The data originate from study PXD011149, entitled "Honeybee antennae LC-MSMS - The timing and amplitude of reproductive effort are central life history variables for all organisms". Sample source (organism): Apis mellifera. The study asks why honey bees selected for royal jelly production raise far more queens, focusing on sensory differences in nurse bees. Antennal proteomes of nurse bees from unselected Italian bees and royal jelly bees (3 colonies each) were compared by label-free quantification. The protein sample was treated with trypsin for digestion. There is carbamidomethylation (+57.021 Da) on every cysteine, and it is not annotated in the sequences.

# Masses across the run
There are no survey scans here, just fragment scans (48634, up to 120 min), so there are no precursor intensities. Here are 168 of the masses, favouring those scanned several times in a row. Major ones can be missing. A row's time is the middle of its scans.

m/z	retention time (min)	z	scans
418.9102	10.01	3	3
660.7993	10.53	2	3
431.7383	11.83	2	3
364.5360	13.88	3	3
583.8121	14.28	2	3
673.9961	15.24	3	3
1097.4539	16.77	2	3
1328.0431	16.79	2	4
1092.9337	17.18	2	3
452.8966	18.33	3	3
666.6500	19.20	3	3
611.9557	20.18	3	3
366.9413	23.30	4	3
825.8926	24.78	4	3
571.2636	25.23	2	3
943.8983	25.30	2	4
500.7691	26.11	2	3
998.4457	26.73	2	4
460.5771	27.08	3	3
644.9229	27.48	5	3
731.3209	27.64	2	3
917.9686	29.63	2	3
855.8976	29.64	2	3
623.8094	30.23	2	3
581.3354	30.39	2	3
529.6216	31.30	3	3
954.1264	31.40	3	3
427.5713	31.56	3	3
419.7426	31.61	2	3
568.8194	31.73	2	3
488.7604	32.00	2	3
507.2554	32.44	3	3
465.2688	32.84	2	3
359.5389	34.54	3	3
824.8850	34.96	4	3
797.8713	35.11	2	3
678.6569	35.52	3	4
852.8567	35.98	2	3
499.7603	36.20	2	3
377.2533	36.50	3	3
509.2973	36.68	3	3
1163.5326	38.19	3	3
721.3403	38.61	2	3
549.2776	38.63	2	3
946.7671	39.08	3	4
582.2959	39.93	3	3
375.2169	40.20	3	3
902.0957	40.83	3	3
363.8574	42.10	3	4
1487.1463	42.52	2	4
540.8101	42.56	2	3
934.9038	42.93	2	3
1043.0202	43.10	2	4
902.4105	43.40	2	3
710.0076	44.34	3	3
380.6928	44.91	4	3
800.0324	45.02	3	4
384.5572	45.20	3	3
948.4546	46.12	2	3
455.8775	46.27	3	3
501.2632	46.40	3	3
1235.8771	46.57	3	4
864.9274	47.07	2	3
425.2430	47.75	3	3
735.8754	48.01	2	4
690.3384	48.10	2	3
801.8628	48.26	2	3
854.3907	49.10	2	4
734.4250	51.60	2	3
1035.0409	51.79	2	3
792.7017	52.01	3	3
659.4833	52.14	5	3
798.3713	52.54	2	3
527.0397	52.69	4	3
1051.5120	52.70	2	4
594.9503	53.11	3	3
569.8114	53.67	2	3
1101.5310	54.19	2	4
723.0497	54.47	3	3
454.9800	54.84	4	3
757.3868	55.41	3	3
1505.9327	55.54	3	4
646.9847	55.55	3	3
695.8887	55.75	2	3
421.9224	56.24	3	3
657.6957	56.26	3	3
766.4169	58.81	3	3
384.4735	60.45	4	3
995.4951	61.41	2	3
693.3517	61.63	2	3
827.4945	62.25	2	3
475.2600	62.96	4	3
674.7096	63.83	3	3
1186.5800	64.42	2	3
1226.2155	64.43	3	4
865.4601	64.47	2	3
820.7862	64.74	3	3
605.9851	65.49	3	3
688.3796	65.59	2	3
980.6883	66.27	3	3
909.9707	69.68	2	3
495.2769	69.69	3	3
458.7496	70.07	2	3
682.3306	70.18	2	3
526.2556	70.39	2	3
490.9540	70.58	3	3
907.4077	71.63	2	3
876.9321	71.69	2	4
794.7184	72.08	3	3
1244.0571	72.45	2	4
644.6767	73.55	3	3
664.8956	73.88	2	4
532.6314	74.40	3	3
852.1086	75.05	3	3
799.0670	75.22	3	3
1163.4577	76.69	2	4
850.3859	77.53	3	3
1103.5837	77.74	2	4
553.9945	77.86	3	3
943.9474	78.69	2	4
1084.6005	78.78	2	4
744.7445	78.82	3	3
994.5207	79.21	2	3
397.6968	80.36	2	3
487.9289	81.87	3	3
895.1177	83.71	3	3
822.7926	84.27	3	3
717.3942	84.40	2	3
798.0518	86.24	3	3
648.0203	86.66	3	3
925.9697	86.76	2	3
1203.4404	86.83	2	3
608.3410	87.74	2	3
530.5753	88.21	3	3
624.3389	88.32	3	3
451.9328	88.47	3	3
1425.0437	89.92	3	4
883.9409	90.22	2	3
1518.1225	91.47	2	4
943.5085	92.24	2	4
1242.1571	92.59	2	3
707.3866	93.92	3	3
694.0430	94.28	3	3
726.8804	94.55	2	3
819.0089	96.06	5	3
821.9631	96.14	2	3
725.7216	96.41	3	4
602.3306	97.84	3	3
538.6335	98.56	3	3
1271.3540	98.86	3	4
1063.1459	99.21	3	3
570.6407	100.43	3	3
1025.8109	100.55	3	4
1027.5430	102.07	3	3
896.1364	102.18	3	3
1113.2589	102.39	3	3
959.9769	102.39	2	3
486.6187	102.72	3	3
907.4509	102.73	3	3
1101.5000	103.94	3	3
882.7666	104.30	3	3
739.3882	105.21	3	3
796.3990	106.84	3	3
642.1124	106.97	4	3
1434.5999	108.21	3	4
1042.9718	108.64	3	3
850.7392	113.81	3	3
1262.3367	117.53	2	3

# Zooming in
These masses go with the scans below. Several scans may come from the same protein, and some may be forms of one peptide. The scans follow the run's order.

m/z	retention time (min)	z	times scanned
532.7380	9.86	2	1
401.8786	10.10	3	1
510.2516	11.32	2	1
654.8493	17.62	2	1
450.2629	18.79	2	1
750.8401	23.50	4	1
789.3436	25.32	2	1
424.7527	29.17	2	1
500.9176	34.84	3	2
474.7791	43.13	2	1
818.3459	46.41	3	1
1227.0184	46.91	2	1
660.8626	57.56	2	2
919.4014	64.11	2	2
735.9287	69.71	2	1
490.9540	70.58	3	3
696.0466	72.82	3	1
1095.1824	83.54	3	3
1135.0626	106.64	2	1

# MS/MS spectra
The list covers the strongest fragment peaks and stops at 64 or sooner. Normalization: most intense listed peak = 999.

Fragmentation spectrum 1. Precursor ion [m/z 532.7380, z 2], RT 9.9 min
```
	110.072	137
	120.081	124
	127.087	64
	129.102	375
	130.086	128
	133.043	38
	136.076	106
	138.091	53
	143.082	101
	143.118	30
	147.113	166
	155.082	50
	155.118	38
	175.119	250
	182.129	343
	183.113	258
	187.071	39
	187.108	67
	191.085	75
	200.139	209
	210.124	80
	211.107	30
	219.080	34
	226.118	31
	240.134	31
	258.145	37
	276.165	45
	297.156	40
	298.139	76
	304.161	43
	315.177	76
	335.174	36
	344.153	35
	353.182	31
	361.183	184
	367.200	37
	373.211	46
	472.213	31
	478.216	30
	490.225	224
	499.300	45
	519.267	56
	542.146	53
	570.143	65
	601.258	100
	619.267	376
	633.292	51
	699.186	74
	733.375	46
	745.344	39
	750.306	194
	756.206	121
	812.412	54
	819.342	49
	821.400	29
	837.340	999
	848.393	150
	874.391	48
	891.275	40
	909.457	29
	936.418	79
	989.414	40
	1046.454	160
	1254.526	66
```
Sequence: QVSMEEGER (0.99)
Source protein: Ras-related protein Rab6 isoform X1 (409004, A0A7M7GNS0)
Explained peaks: 175.119 [y1], 187.071 [int EG], 187.108 [int VS], 191.085 [int SM-28], 200.139 [a2], 210.124 [b2-18], 211.107 [b2-17], 219.080 [int SM], 297.156 [b3-18], 298.139 [b3-17], 304.161 [y2], 344.153 [y3-17], 361.183 [y3], 472.213 [y4-18], 490.225 [y4], 601.258 [y5-18], 619.267 [y5], 750.306 [y6], 837.340 [y7]

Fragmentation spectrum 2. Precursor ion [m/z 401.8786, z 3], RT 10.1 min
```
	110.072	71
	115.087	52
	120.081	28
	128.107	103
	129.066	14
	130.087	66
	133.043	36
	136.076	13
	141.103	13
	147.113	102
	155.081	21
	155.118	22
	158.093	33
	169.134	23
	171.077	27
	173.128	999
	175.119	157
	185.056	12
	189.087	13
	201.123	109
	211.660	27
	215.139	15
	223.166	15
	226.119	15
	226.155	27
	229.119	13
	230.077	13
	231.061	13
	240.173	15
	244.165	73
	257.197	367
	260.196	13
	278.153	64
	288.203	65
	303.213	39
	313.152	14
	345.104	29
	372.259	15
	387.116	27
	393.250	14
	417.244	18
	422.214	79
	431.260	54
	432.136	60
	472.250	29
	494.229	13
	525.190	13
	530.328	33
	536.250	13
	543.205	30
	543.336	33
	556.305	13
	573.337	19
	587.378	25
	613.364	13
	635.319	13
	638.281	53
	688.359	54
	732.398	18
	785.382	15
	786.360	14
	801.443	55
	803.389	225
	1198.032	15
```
Sequence: SISIDDNSKPK (0.99)
Source protein: Apoptosis-inducing factor 1, mitochondrial (LOC412212, A0A7M7GQU6)
Explained peaks: 130.087 [y1-17], 147.113 [y1], 173.128 [a2], 201.123 [b2], 226.155 [y2-18], 229.119 [int ID], 230.077 [int DN], 231.061 [int DD], 244.165 [y2], 345.104 [int DDN], 372.259 [y3], 432.136 [int DDNS], 556.305 [y5-17], 573.337 [y5], 688.359 [y6], 785.382 [y7-18], 786.360 [y7-17], 803.389 [y7]

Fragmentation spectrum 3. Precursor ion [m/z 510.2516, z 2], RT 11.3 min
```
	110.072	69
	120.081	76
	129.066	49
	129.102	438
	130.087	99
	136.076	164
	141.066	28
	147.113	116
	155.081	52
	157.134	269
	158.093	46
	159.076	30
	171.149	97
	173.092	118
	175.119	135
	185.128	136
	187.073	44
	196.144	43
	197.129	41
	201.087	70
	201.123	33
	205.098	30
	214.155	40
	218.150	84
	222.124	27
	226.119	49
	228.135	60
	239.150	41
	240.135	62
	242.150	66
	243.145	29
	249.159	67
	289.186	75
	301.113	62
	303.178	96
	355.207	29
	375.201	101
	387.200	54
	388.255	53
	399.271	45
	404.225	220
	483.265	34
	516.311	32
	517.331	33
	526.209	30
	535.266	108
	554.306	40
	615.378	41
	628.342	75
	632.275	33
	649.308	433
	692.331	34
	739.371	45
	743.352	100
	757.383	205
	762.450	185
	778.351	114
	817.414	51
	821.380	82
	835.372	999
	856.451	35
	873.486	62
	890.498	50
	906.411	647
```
Sequence: LAGENMTGAR (0.99)
Source protein: Apoptosis-inducing factor 1, mitochondrial (LOC412212, A0A7M7GQU6)
Explained peaks: 129.066 [int AG], 141.066 [int TG-18], 157.134 [a2], 158.093 [y1-17], 159.076 [int TG], 175.119 [y1], 185.128 [b2], 187.073 [int GE], 214.155 [a3], 242.150 [b3], 301.113 [int GEN], 303.178 [y3], 387.200 [y4-17], 404.225 [y4], 535.266 [y5], 649.308 [y6], 778.351 [y7], 835.372 [y8], 906.411 [y9]
Apparently also in the isolation window: KQFVQVAAK, 2+, precursor 509.81. Ions: 147.113 [y1], 218.150 [y2], 289.186 [y3], 388.255 [y4], 516.311 [y5], 615.378 [y6], 762.450 [y7]

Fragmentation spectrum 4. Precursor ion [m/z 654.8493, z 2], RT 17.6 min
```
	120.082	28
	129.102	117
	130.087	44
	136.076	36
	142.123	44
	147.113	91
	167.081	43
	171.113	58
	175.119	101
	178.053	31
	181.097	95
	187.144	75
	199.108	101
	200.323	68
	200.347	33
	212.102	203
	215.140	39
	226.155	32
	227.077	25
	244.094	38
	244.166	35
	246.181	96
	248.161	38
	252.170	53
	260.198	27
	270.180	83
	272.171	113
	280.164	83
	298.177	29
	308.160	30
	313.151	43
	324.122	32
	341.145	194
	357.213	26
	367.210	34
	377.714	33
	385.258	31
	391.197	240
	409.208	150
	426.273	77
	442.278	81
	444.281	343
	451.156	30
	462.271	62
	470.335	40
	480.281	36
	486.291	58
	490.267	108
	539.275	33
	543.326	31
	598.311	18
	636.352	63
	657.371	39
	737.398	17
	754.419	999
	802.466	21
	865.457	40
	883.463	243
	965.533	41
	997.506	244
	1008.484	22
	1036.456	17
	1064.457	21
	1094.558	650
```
Sequence: ITPNEPNTGPLR (0.99)
Source protein: FIT family protein CG10671 (551499, A0A7M7GR65)
Explained peaks: 171.113 [int TP-28], 175.119 [y1], 181.097 [int TP-18], 187.144 [a2], 199.108 [int TP], 212.102 [int PN], 215.140 [b2], 244.094 [int NE], 313.151 [int TPN], 341.145 [int PNE], 377.714 [y7^2], 385.258 [y3], 409.208 [b4-17], 442.278 [y4], 539.275 [y10-17^2], 543.326 [y5], 598.311 [y11^2], 657.371 [y6], 737.398 [y7-17], 754.419 [y7], 865.457 [y8-18], 883.463 [y8], 997.506 [y9], 1094.558 [y10]

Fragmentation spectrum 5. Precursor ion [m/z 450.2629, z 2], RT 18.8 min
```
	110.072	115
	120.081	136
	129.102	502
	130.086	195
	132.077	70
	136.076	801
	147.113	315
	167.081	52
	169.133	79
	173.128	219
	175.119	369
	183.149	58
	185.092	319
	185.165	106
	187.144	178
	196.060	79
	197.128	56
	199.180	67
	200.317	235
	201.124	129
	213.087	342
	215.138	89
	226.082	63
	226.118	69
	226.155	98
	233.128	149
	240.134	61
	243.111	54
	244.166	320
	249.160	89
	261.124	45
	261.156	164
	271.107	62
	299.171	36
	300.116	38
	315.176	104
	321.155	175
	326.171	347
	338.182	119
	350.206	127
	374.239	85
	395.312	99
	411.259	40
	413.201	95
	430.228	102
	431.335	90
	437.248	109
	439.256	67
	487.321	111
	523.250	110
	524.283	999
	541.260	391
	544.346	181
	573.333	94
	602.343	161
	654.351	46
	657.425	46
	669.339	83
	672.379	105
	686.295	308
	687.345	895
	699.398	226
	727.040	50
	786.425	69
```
Sequence: ISPDIINK (0.99)
Source protein: Insulin-degrading enzyme (LOC413539, A0A7M7MS50)
Explained peaks: 129.102 [y1-18], 130.086 [y1-17], 147.113 [y1], 173.128 [a2], 201.124 [b2], 244.166 [y4^2], 261.156 [y2], 350.206 [y6^2], 374.239 [y3], 413.201 [b4], 487.321 [y4], 602.343 [y5], 699.398 [y6], 786.425 [y7]

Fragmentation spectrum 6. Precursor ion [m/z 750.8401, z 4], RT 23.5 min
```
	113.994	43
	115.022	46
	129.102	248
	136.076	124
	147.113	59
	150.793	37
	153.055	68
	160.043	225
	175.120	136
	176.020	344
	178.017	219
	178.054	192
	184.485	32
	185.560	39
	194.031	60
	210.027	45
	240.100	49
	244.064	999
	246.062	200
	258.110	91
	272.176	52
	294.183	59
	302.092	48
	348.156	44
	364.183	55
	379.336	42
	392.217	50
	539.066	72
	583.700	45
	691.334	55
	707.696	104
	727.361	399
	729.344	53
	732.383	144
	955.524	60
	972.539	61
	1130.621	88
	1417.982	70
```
Sequence: none found

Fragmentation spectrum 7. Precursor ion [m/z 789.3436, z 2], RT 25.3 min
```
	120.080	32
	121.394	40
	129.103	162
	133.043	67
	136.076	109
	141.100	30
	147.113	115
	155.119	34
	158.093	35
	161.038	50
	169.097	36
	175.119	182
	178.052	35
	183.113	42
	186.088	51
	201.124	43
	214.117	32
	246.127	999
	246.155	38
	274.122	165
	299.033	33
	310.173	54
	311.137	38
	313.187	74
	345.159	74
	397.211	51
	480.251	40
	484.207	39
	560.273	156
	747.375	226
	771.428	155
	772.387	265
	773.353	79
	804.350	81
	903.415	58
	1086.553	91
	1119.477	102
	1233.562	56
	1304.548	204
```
Sequence: CIANSEVEDYSYK (0.99)
Source protein: Apoptosis-inducing factor 1, mitochondrial (LOC412212, A0A7M7GQU6)
Explained peaks: 129.103 [y1-18], 133.043 [a1], 136.076 [imm Y], 147.113 [y1], 158.093 [int AN-28], 186.088 [int AN], 246.127 [a2], 274.122 [b2], 310.173 [y2], 345.159 [b3], 397.211 [y3], 560.273 [y4], 804.350 [y6], 903.415 [y7], 1119.477 [y9], 1304.548 [y11]

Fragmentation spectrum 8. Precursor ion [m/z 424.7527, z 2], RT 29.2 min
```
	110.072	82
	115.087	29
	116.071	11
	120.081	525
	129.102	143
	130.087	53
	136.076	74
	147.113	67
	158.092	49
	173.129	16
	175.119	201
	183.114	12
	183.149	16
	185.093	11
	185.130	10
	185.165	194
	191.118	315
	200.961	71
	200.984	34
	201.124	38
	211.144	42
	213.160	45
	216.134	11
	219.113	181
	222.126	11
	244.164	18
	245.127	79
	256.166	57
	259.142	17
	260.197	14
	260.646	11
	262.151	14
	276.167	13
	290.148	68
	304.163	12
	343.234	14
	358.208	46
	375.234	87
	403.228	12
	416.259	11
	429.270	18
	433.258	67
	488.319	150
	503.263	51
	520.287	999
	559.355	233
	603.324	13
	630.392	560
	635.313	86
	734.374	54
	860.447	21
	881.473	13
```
Sequence: AFAALISR (0.99)
Source protein: ATP synthase subunit f, mitochondrial (409930, A0A7M7TF03)
Explained peaks: 120.081 [imm F], 158.092 [y1-17], 173.129 [int IS-28], 175.119 [y1], 183.114 [int IS-18], 185.130 [int AL], 191.118 [a2], 201.124 [int IS], 219.113 [b2], 245.127 [y2-17], 256.166 [int AAL], 262.151 [y2], 290.148 [b3], 358.208 [y3-17], 375.234 [y3], 488.319 [y4], 559.355 [y5], 630.392 [y6]

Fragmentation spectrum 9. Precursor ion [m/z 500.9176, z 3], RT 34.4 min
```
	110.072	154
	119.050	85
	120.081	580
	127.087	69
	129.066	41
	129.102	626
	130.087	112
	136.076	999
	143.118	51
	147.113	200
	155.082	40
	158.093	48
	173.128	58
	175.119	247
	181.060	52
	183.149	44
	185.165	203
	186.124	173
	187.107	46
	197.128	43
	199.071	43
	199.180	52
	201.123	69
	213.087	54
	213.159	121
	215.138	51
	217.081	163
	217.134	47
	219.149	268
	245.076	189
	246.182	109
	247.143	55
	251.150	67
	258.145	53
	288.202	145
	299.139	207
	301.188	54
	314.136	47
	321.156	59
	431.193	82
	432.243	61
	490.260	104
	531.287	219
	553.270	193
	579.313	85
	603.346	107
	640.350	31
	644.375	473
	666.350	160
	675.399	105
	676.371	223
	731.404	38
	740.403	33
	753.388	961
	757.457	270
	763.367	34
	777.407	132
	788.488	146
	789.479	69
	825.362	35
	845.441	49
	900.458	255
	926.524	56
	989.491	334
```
Sequence: YYGKPDTPFGEVK (0.99)
Source protein: ATP synthase subunit f, mitochondrial (409930, A0A7M7TF03)
Explained peaks: 120.081 [imm F], 129.102 [y1-18], 130.087 [y1-17], 136.076 [imm Y], 147.113 [y1], 246.182 [y2], 299.139 [a2], 314.136 [int PDT], 431.193 [int PFGE], 432.243 [y4], 579.313 [y5], 676.371 [y6], 777.407 [y7], 825.362 [b7], 989.491 [y9]

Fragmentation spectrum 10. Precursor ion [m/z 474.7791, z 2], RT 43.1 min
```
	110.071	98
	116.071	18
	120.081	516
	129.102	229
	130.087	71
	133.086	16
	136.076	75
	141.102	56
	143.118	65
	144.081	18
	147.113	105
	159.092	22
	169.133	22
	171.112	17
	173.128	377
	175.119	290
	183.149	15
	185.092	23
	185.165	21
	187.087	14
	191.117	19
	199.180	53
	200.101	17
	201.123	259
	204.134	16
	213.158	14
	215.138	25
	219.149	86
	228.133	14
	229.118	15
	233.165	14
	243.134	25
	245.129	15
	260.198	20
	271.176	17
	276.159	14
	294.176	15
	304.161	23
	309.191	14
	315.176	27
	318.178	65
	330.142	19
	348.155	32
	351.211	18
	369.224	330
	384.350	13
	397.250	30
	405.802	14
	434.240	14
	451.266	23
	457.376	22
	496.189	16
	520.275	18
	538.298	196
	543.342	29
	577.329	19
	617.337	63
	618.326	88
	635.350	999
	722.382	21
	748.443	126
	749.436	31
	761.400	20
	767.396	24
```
Sequence: SLIPSYIR (0.85)
Source protein: Ras-related protein Rab6 isoform X1 (409004, A0A7M7GNS0)
Explained peaks: 136.076 [imm Y], 173.128 [a2], 175.119 [y1], 185.092 [int PS], 201.123 [b2], 271.176 [y2-17], 318.178 [y5^2], 330.142 [int PSY-18], 348.155 [int PSY], 434.240 [y3-17], 451.266 [y3], 538.298 [y4], 617.337 [y5-18], 618.326 [y5-17], 635.350 [y5]

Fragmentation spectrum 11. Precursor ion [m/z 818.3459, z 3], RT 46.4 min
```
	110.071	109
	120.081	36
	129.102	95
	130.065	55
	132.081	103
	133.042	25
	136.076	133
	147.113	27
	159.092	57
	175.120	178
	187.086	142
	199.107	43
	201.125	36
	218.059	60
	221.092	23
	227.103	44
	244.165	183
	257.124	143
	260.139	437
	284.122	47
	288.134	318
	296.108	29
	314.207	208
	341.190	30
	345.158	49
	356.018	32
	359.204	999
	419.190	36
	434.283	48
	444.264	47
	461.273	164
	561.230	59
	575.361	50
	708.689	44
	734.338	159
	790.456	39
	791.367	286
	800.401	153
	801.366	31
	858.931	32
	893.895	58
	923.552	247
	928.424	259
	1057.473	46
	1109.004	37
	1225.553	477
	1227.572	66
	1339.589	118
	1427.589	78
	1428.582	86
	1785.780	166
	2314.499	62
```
Sequence: TWGCYPEGYNPAEHGPYDPSR (0.99)
Source protein: ATP synthase subunit f, mitochondrial (409930, A0A7M7TF03)
Explained peaks: 110.071 [imm H], 133.042 [imm C(cam)], 136.076 [imm Y], 159.092 [imm W], 175.120 [y1], 199.107 [int PE-28], 218.059 [int GC], 221.092 [int GY], 227.103 [int PE], 260.139 [a2], 284.122 [int PEG], 288.134 [b2], 341.190 [y3-18], 345.158 [b3], 359.204 [y3], 561.230 [int PEGYN], 734.338 [y6], 791.367 [y7], 928.424 [y8], 1057.473 [y9], 1225.553 [y11], 1339.589 [y12], 1785.780 [y16]

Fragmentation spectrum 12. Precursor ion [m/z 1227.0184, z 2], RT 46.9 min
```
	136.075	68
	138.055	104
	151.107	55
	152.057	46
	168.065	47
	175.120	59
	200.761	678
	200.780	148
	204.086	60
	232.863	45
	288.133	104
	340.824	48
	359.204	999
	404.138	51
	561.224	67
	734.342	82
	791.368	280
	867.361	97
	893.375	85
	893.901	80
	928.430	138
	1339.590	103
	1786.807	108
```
The same neutral mass as scan 11, in a different charge state. Recurring here: scan 11's b2, y1, y3, y6, y7, y8 and y12.
Sequence: TWGCYPEGYNPAEHGPYDPSR (0.90)
Source protein: ATP synthase subunit f, mitochondrial (409930, A0A7M7TF03)
Explained peaks: 136.075 [imm Y], 175.120 [y1], 288.133 [b2], 359.204 [y3], 404.138 [int WGC], 734.342 [y6], 791.368 [y7], 928.430 [y8], 1339.590 [y12]

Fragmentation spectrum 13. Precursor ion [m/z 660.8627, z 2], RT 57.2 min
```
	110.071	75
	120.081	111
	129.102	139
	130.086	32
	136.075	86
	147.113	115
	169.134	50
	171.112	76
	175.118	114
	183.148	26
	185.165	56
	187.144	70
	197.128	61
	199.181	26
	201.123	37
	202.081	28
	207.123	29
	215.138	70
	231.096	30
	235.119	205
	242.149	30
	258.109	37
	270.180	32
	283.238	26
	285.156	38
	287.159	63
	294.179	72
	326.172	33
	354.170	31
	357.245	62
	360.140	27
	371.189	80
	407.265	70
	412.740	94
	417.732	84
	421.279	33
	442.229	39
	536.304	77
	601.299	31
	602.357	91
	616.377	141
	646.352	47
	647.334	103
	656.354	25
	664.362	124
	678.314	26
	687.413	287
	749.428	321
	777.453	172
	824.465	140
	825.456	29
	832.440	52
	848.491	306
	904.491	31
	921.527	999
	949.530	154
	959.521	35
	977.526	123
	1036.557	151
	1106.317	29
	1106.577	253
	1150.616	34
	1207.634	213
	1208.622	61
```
Sequence: LTEEVFNIVTR (0.99)
Source protein: Flotillin-1 isoform X5 (551337, A0A7M7IGE5)
Explained peaks: 120.081 [imm F], 175.118 [y1], 187.144 [a2], 197.128 [b2-18], 215.138 [b2], 326.172 [b3-18], 360.140 [int TEE], 602.357 [y5], 749.428 [y6], 848.491 [y7], 959.521 [y8-18], 977.526 [y8], 1106.577 [y9], 1207.634 [y10]

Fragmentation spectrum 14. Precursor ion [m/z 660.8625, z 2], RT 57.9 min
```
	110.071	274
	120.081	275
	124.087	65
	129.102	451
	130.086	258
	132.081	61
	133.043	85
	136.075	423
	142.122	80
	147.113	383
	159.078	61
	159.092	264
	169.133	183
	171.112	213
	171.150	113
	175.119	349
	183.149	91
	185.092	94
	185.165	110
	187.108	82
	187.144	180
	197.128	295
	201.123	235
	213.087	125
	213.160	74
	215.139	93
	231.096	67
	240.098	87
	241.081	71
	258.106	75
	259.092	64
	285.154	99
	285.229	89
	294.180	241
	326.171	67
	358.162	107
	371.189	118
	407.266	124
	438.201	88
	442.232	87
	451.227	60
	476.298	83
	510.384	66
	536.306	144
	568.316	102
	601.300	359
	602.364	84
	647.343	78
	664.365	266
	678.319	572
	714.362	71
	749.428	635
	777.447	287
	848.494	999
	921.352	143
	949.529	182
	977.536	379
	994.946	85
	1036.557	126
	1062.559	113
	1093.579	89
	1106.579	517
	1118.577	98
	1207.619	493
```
The same precursor as scan 13. Shared peaks include that scan's b2, y1, y5, y6, y7, y8, y9 and y10.
Sequence: LTEEVFNIVTR (0.99)
Source protein: Flotillin-1 isoform X5 (551337, A0A7M7IGE5)
Explained peaks: 120.081 [imm F], 175.119 [y1], 187.144 [a2], 197.128 [b2-18], 215.139 [b2], 326.171 [b3-18], 358.162 [int EEV], 602.364 [y5], 749.428 [y6], 848.494 [y7], 977.536 [y8], 1106.579 [y9], 1207.619 [y10]

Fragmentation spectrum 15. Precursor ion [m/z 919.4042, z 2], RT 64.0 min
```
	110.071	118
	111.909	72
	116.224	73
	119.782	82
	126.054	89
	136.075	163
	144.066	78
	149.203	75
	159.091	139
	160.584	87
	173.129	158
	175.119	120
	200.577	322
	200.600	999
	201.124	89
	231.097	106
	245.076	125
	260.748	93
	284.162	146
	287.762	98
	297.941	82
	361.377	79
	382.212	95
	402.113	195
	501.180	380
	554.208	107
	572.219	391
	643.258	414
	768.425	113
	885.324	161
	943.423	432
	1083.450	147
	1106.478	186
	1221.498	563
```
Sequence: SITEWDYYNSAGEFR (0.90)
Source protein: Dolichyl-diphosphooligosaccharide--protein glycosyltransferase subunit STT3A (409265, A0A7M7R3G4)
Explained peaks: 136.075 [imm Y], 159.091 [imm W], 173.129 [a2], 175.119 [y1], 201.124 [b2], 284.162 [b3-18], 943.423 [y8], 1106.478 [y9], 1221.498 [y10]

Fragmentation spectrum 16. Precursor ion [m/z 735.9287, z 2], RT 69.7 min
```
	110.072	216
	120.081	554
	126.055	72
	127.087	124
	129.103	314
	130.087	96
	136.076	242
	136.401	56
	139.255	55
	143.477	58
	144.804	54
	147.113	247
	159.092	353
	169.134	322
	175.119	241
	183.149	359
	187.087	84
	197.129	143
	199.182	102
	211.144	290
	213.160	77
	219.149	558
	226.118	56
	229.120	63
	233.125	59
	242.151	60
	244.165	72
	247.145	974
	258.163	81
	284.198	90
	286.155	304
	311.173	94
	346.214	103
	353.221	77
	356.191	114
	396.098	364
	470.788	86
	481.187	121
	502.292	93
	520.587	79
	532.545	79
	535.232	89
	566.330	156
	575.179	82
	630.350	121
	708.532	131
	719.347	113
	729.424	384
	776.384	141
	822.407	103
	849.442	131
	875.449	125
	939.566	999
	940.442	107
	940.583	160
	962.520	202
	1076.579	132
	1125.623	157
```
Sequence: VFVWPIVQQVQK (0.99)
Source protein: Flotillin-1 isoform X5 (551337, A0A7M7IGE5)
Explained peaks: 120.081 [imm F], 129.103 [y1-18], 130.087 [y1-17], 147.113 [y1], 159.092 [imm W], 183.149 [int PI-28], 211.144 [int PI], 213.160 [int IV], 219.149 [a2], 247.145 [b2], 258.163 [int VW-28], 286.155 [int VW], 346.214 [b3], 356.191 [int VQQ], 502.292 [y4], 566.330 [int PIVQQ], 630.350 [y5], 729.424 [y6], 939.566 [y8], 1125.623 [y9]

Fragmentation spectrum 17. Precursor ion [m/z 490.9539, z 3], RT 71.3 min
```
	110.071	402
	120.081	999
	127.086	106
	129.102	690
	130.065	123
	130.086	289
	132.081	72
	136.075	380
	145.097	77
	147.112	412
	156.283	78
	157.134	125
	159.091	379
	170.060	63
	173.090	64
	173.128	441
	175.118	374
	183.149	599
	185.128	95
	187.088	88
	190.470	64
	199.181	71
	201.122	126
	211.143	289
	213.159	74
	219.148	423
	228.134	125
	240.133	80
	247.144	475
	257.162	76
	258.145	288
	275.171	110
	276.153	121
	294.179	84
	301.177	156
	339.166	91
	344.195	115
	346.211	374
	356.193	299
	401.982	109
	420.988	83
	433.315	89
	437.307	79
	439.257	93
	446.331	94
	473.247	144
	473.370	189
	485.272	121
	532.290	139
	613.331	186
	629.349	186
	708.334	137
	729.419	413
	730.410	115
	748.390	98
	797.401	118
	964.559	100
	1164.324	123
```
Same neutral mass as scan 16, in a different charge state, but 2 min later. Recurring here: scan 16's b2, b3, y1 and y6.
Sequence: VFVWPIVQQVQK (0.99)
Source protein: Flotillin-1 isoform X5 (551337, A0A7M7IGE5)
Explained peaks: 120.081 [imm F], 129.102 [y1-18], 130.086 [y1-17], 147.112 [y1], 159.091 [imm W], 183.149 [int PI-28], 211.143 [int PI], 213.159 [int IV], 219.148 [a2], 228.134 [int VQ], 247.144 [b2], 257.162 [y2-18], 258.145 [y2-17], 275.171 [y2], 346.211 [b3], 356.193 [int VQQ], 485.272 [precursor-17^3], 532.290 [b4], 613.331 [y5-17], 629.349 [b5], 729.419 [y6]

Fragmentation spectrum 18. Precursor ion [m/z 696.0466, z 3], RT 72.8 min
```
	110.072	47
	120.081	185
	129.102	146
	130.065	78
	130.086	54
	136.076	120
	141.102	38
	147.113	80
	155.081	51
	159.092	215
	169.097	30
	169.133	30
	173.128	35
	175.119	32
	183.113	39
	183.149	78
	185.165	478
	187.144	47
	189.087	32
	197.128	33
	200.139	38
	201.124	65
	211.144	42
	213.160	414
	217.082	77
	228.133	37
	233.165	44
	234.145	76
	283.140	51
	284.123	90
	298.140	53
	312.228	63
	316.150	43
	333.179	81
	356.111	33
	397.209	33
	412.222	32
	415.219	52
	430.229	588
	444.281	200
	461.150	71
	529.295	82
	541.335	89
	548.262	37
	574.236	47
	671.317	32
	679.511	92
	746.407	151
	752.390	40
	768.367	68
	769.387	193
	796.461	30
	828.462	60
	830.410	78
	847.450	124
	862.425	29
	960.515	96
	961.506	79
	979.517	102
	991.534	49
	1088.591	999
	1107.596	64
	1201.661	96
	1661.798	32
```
Sequence: VLVISEEDLPYMRPPLSK (0.99)
Source protein: Apoptosis-inducing factor 1, mitochondrial (LOC412212, A0A7M7GQU6)
Explained peaks: 129.102 [y1-18], 130.086 [y1-17], 136.076 [imm Y], 147.113 [y1], 173.128 [int IS-28], 183.113 [int IS-18], 183.149 [int LP-28], 185.165 [a2], 189.087 [int SE-28], 201.124 [int IS], 211.144 [int LP], 213.160 [b2], 217.082 [int SE], 234.145 [y2], 312.228 [b3], 444.281 [y4], 461.150 [int SEED], 541.335 [y5], 548.262 [int PYMR], 828.462 [y7], 961.506 [b17-18^2], 991.534 [y8], 1088.591 [y9], 1201.661 [y10], 1661.798 [y14]
Apparently also in the isolation window: VIDSLQLVDKRPEIATPANWVPGEK, 4+, precursor 694.63. Ions: 333.179 [y3], 415.219 [b4], 430.229 [y4], 529.295 [y5]

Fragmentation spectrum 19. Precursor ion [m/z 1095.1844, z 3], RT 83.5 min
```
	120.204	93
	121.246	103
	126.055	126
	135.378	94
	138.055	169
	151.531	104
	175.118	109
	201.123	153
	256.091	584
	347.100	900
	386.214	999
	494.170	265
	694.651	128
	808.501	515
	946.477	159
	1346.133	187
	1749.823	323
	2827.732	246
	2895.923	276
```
Sequence: (+42.01)-SCGFVTCGPNEALVVSGCCYSKPLLVPGGR (0.60)
Source protein: Flotillin-1 isoform X5 (551337, A0A7M7IGE5), if the peptide is right
Explained peaks: 175.118 [y1], 201.123 [int VT], 347.100 [b3], 386.214 [y4], 494.170 [b4], 808.501 [y8]

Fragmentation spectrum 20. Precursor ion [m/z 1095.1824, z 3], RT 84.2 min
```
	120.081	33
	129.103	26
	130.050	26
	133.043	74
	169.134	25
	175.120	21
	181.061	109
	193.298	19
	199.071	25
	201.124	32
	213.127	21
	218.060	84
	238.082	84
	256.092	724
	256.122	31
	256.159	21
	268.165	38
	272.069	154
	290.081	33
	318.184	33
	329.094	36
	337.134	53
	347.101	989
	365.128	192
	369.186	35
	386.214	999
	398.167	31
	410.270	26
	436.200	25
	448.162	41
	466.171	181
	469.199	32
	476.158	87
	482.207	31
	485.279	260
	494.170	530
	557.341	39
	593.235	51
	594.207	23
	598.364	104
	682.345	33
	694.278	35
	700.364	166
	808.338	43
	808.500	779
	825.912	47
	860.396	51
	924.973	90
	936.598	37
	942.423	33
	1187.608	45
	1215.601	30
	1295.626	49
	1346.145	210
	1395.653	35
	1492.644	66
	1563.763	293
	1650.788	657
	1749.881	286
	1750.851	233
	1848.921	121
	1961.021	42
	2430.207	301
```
Sequence: (+42.01)-SCGFVTCGPNEALVVSGCCYSKPLLVPGGR (0.99)
Source protein: Flotillin-1 isoform X5 (551337, A0A7M7IGE5)
Explained peaks: 120.081 [imm F], 130.050 [b1], 133.043 [imm C(cam)], 175.120 [y1], 201.124 [int VT], 218.060 [int CG], 272.069 [b2-18], 290.081 [b2], 329.094 [b3-18], 347.101 [b3], 365.128 [int CGF], 369.186 [y4-17], 386.214 [y4], 398.167 [int GPNE], 466.171 [a4], 476.158 [b4-18], 485.279 [y5], 494.170 [b4], 593.235 [b5], 598.364 [y6], 694.278 [b6], 808.500 [y8], 825.912 [y15^2], 924.973 [y17^2], 936.598 [y9], 1215.601 [y23^2], 1295.626 [y24^2], 1346.145 [y25^2], 1563.763 [y14], 1650.788 [y15], 1749.881 [y16], 1848.921 [y17], 2430.207 [y23]

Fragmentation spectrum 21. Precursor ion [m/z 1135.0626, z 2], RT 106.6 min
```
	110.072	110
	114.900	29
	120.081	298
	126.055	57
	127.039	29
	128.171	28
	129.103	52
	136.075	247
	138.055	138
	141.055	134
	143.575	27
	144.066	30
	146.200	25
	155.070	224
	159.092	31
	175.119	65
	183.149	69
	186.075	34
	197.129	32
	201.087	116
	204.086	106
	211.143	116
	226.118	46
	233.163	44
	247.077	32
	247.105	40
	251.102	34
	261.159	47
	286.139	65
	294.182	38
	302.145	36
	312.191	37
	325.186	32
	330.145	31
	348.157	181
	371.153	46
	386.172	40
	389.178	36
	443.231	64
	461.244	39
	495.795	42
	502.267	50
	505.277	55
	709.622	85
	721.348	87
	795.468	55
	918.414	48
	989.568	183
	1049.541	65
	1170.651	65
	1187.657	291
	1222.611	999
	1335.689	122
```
Sequence: EAFIMDQVLPQYLSEWATK (0.90)
Source protein: Apoptosis-inducing factor 1, mitochondrial (LOC412212, A0A7M7GQU6)
Explained peaks: 120.081 [imm F], 129.103 [y1-18], 136.075 [imm Y], 159.092 [imm W], 183.149 [int LP-28], 201.087 [b2], 211.143 [int LP], 226.118 [int PQ], 233.163 [int FI-28], 247.077 [int MD], 261.159 [int FI], 330.145 [b3-18], 348.157 [b3], 443.231 [b4-18], 461.244 [b4], 502.267 [int LPQY], 505.277 [y4], 721.348 [y6], 1222.611 [y10], 1335.689 [y11]

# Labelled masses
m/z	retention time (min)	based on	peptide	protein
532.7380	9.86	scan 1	QVSMEEGER	Ras-related protein Rab6 isoform X1 (A0A7M7GNS0)
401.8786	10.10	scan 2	SISIDDNSKPK	Apoptosis-inducing factor 1, mitochondrial (A0A7M7GQU6)
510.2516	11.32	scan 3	LAGENMTGAR	Apoptosis-inducing factor 1, mitochondrial (A0A7M7GQU6)
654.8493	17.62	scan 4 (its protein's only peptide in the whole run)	ITPNEPNTGPLR	FIT family protein CG10671 (A0A7M7GR65) (rests on one peptide)
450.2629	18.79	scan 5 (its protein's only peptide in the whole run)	ISPDIINK	Insulin-degrading enzyme (A0A7M7MS50) (rests on one peptide)
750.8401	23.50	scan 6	not assigned	-
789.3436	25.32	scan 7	CIANSEVEDYSYK	Apoptosis-inducing factor 1, mitochondrial (A0A7M7GQU6)
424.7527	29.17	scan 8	AFAALISR	ATP synthase subunit f, mitochondrial (A0A7M7TF03)
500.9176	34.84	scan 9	YYGKPDTPFGEVK	ATP synthase subunit f, mitochondrial (A0A7M7TF03)
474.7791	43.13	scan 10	SLIPSYIR	Ras-related protein Rab6 isoform X1 (A0A7M7GNS0)
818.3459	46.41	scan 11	TWGCYPEGYNPAEHGPYDPSR	ATP synthase subunit f, mitochondrial (A0A7M7TF03)
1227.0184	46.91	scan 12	TWGCYPEGYNPAEHGPYDPSR	ATP synthase subunit f, mitochondrial (A0A7M7TF03)
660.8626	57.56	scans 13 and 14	LTEEVFNIVTR	Flotillin-1 isoform X5 (A0A7M7IGE5)
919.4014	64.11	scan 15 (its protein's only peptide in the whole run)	SITEWDYYNSAGEFR	Dolichyl-diphosphooligosaccharide--protein glycosyltransferase subunit STT3A (A0A7M7R3G4) (rests on one peptide)
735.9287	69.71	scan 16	VFVWPIVQQVQK	Flotillin-1 isoform X5 (A0A7M7IGE5)
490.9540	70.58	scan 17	VFVWPIVQQVQK	Flotillin-1 isoform X5 (A0A7M7IGE5)
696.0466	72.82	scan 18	VLVISEEDLPYMRPPLSK	Apoptosis-inducing factor 1, mitochondrial (A0A7M7GQU6)
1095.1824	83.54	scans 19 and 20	(+42.01)-SCGFVTCGPNEALVVSGCCYSKPLLVPGGR	Flotillin-1 isoform X5 (A0A7M7IGE5)
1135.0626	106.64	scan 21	EAFIMDQVLPQYLSEWATK	Apoptosis-inducing factor 1, mitochondrial (A0A7M7GQU6)

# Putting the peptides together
- Scans 1 and 10: 2 peptides of Ras-related protein Rab6 isoform X1 (409004, A0A7M7GNS0). These scans cover residues 77-84 and 135-143 of its 211 residues.
- Scans 2, 3, 7, 18 and 21: 5 peptides of Apoptosis-inducing factor 1, mitochondrial (LOC412212, A0A7M7GQU6). These scans cover residues 201-218, 378-396, 405-417, 506-515 and 593-603 of its 661 residues.
- Scans 8, 9, 11 and 12: 3 peptides of ATP synthase subunit f, mitochondrial (409930, A0A7M7TF03). These scans cover residues 16-49 and 66-73 of its 121 residues.
- Scans 13, 14, 16, 17 and 20: 3 peptides of Flotillin-1 isoform X5 (551337, A0A7M7IGE5). These scans cover residues 2-43 and 396-406 of its 639 residues. Scan 19 may belong here too.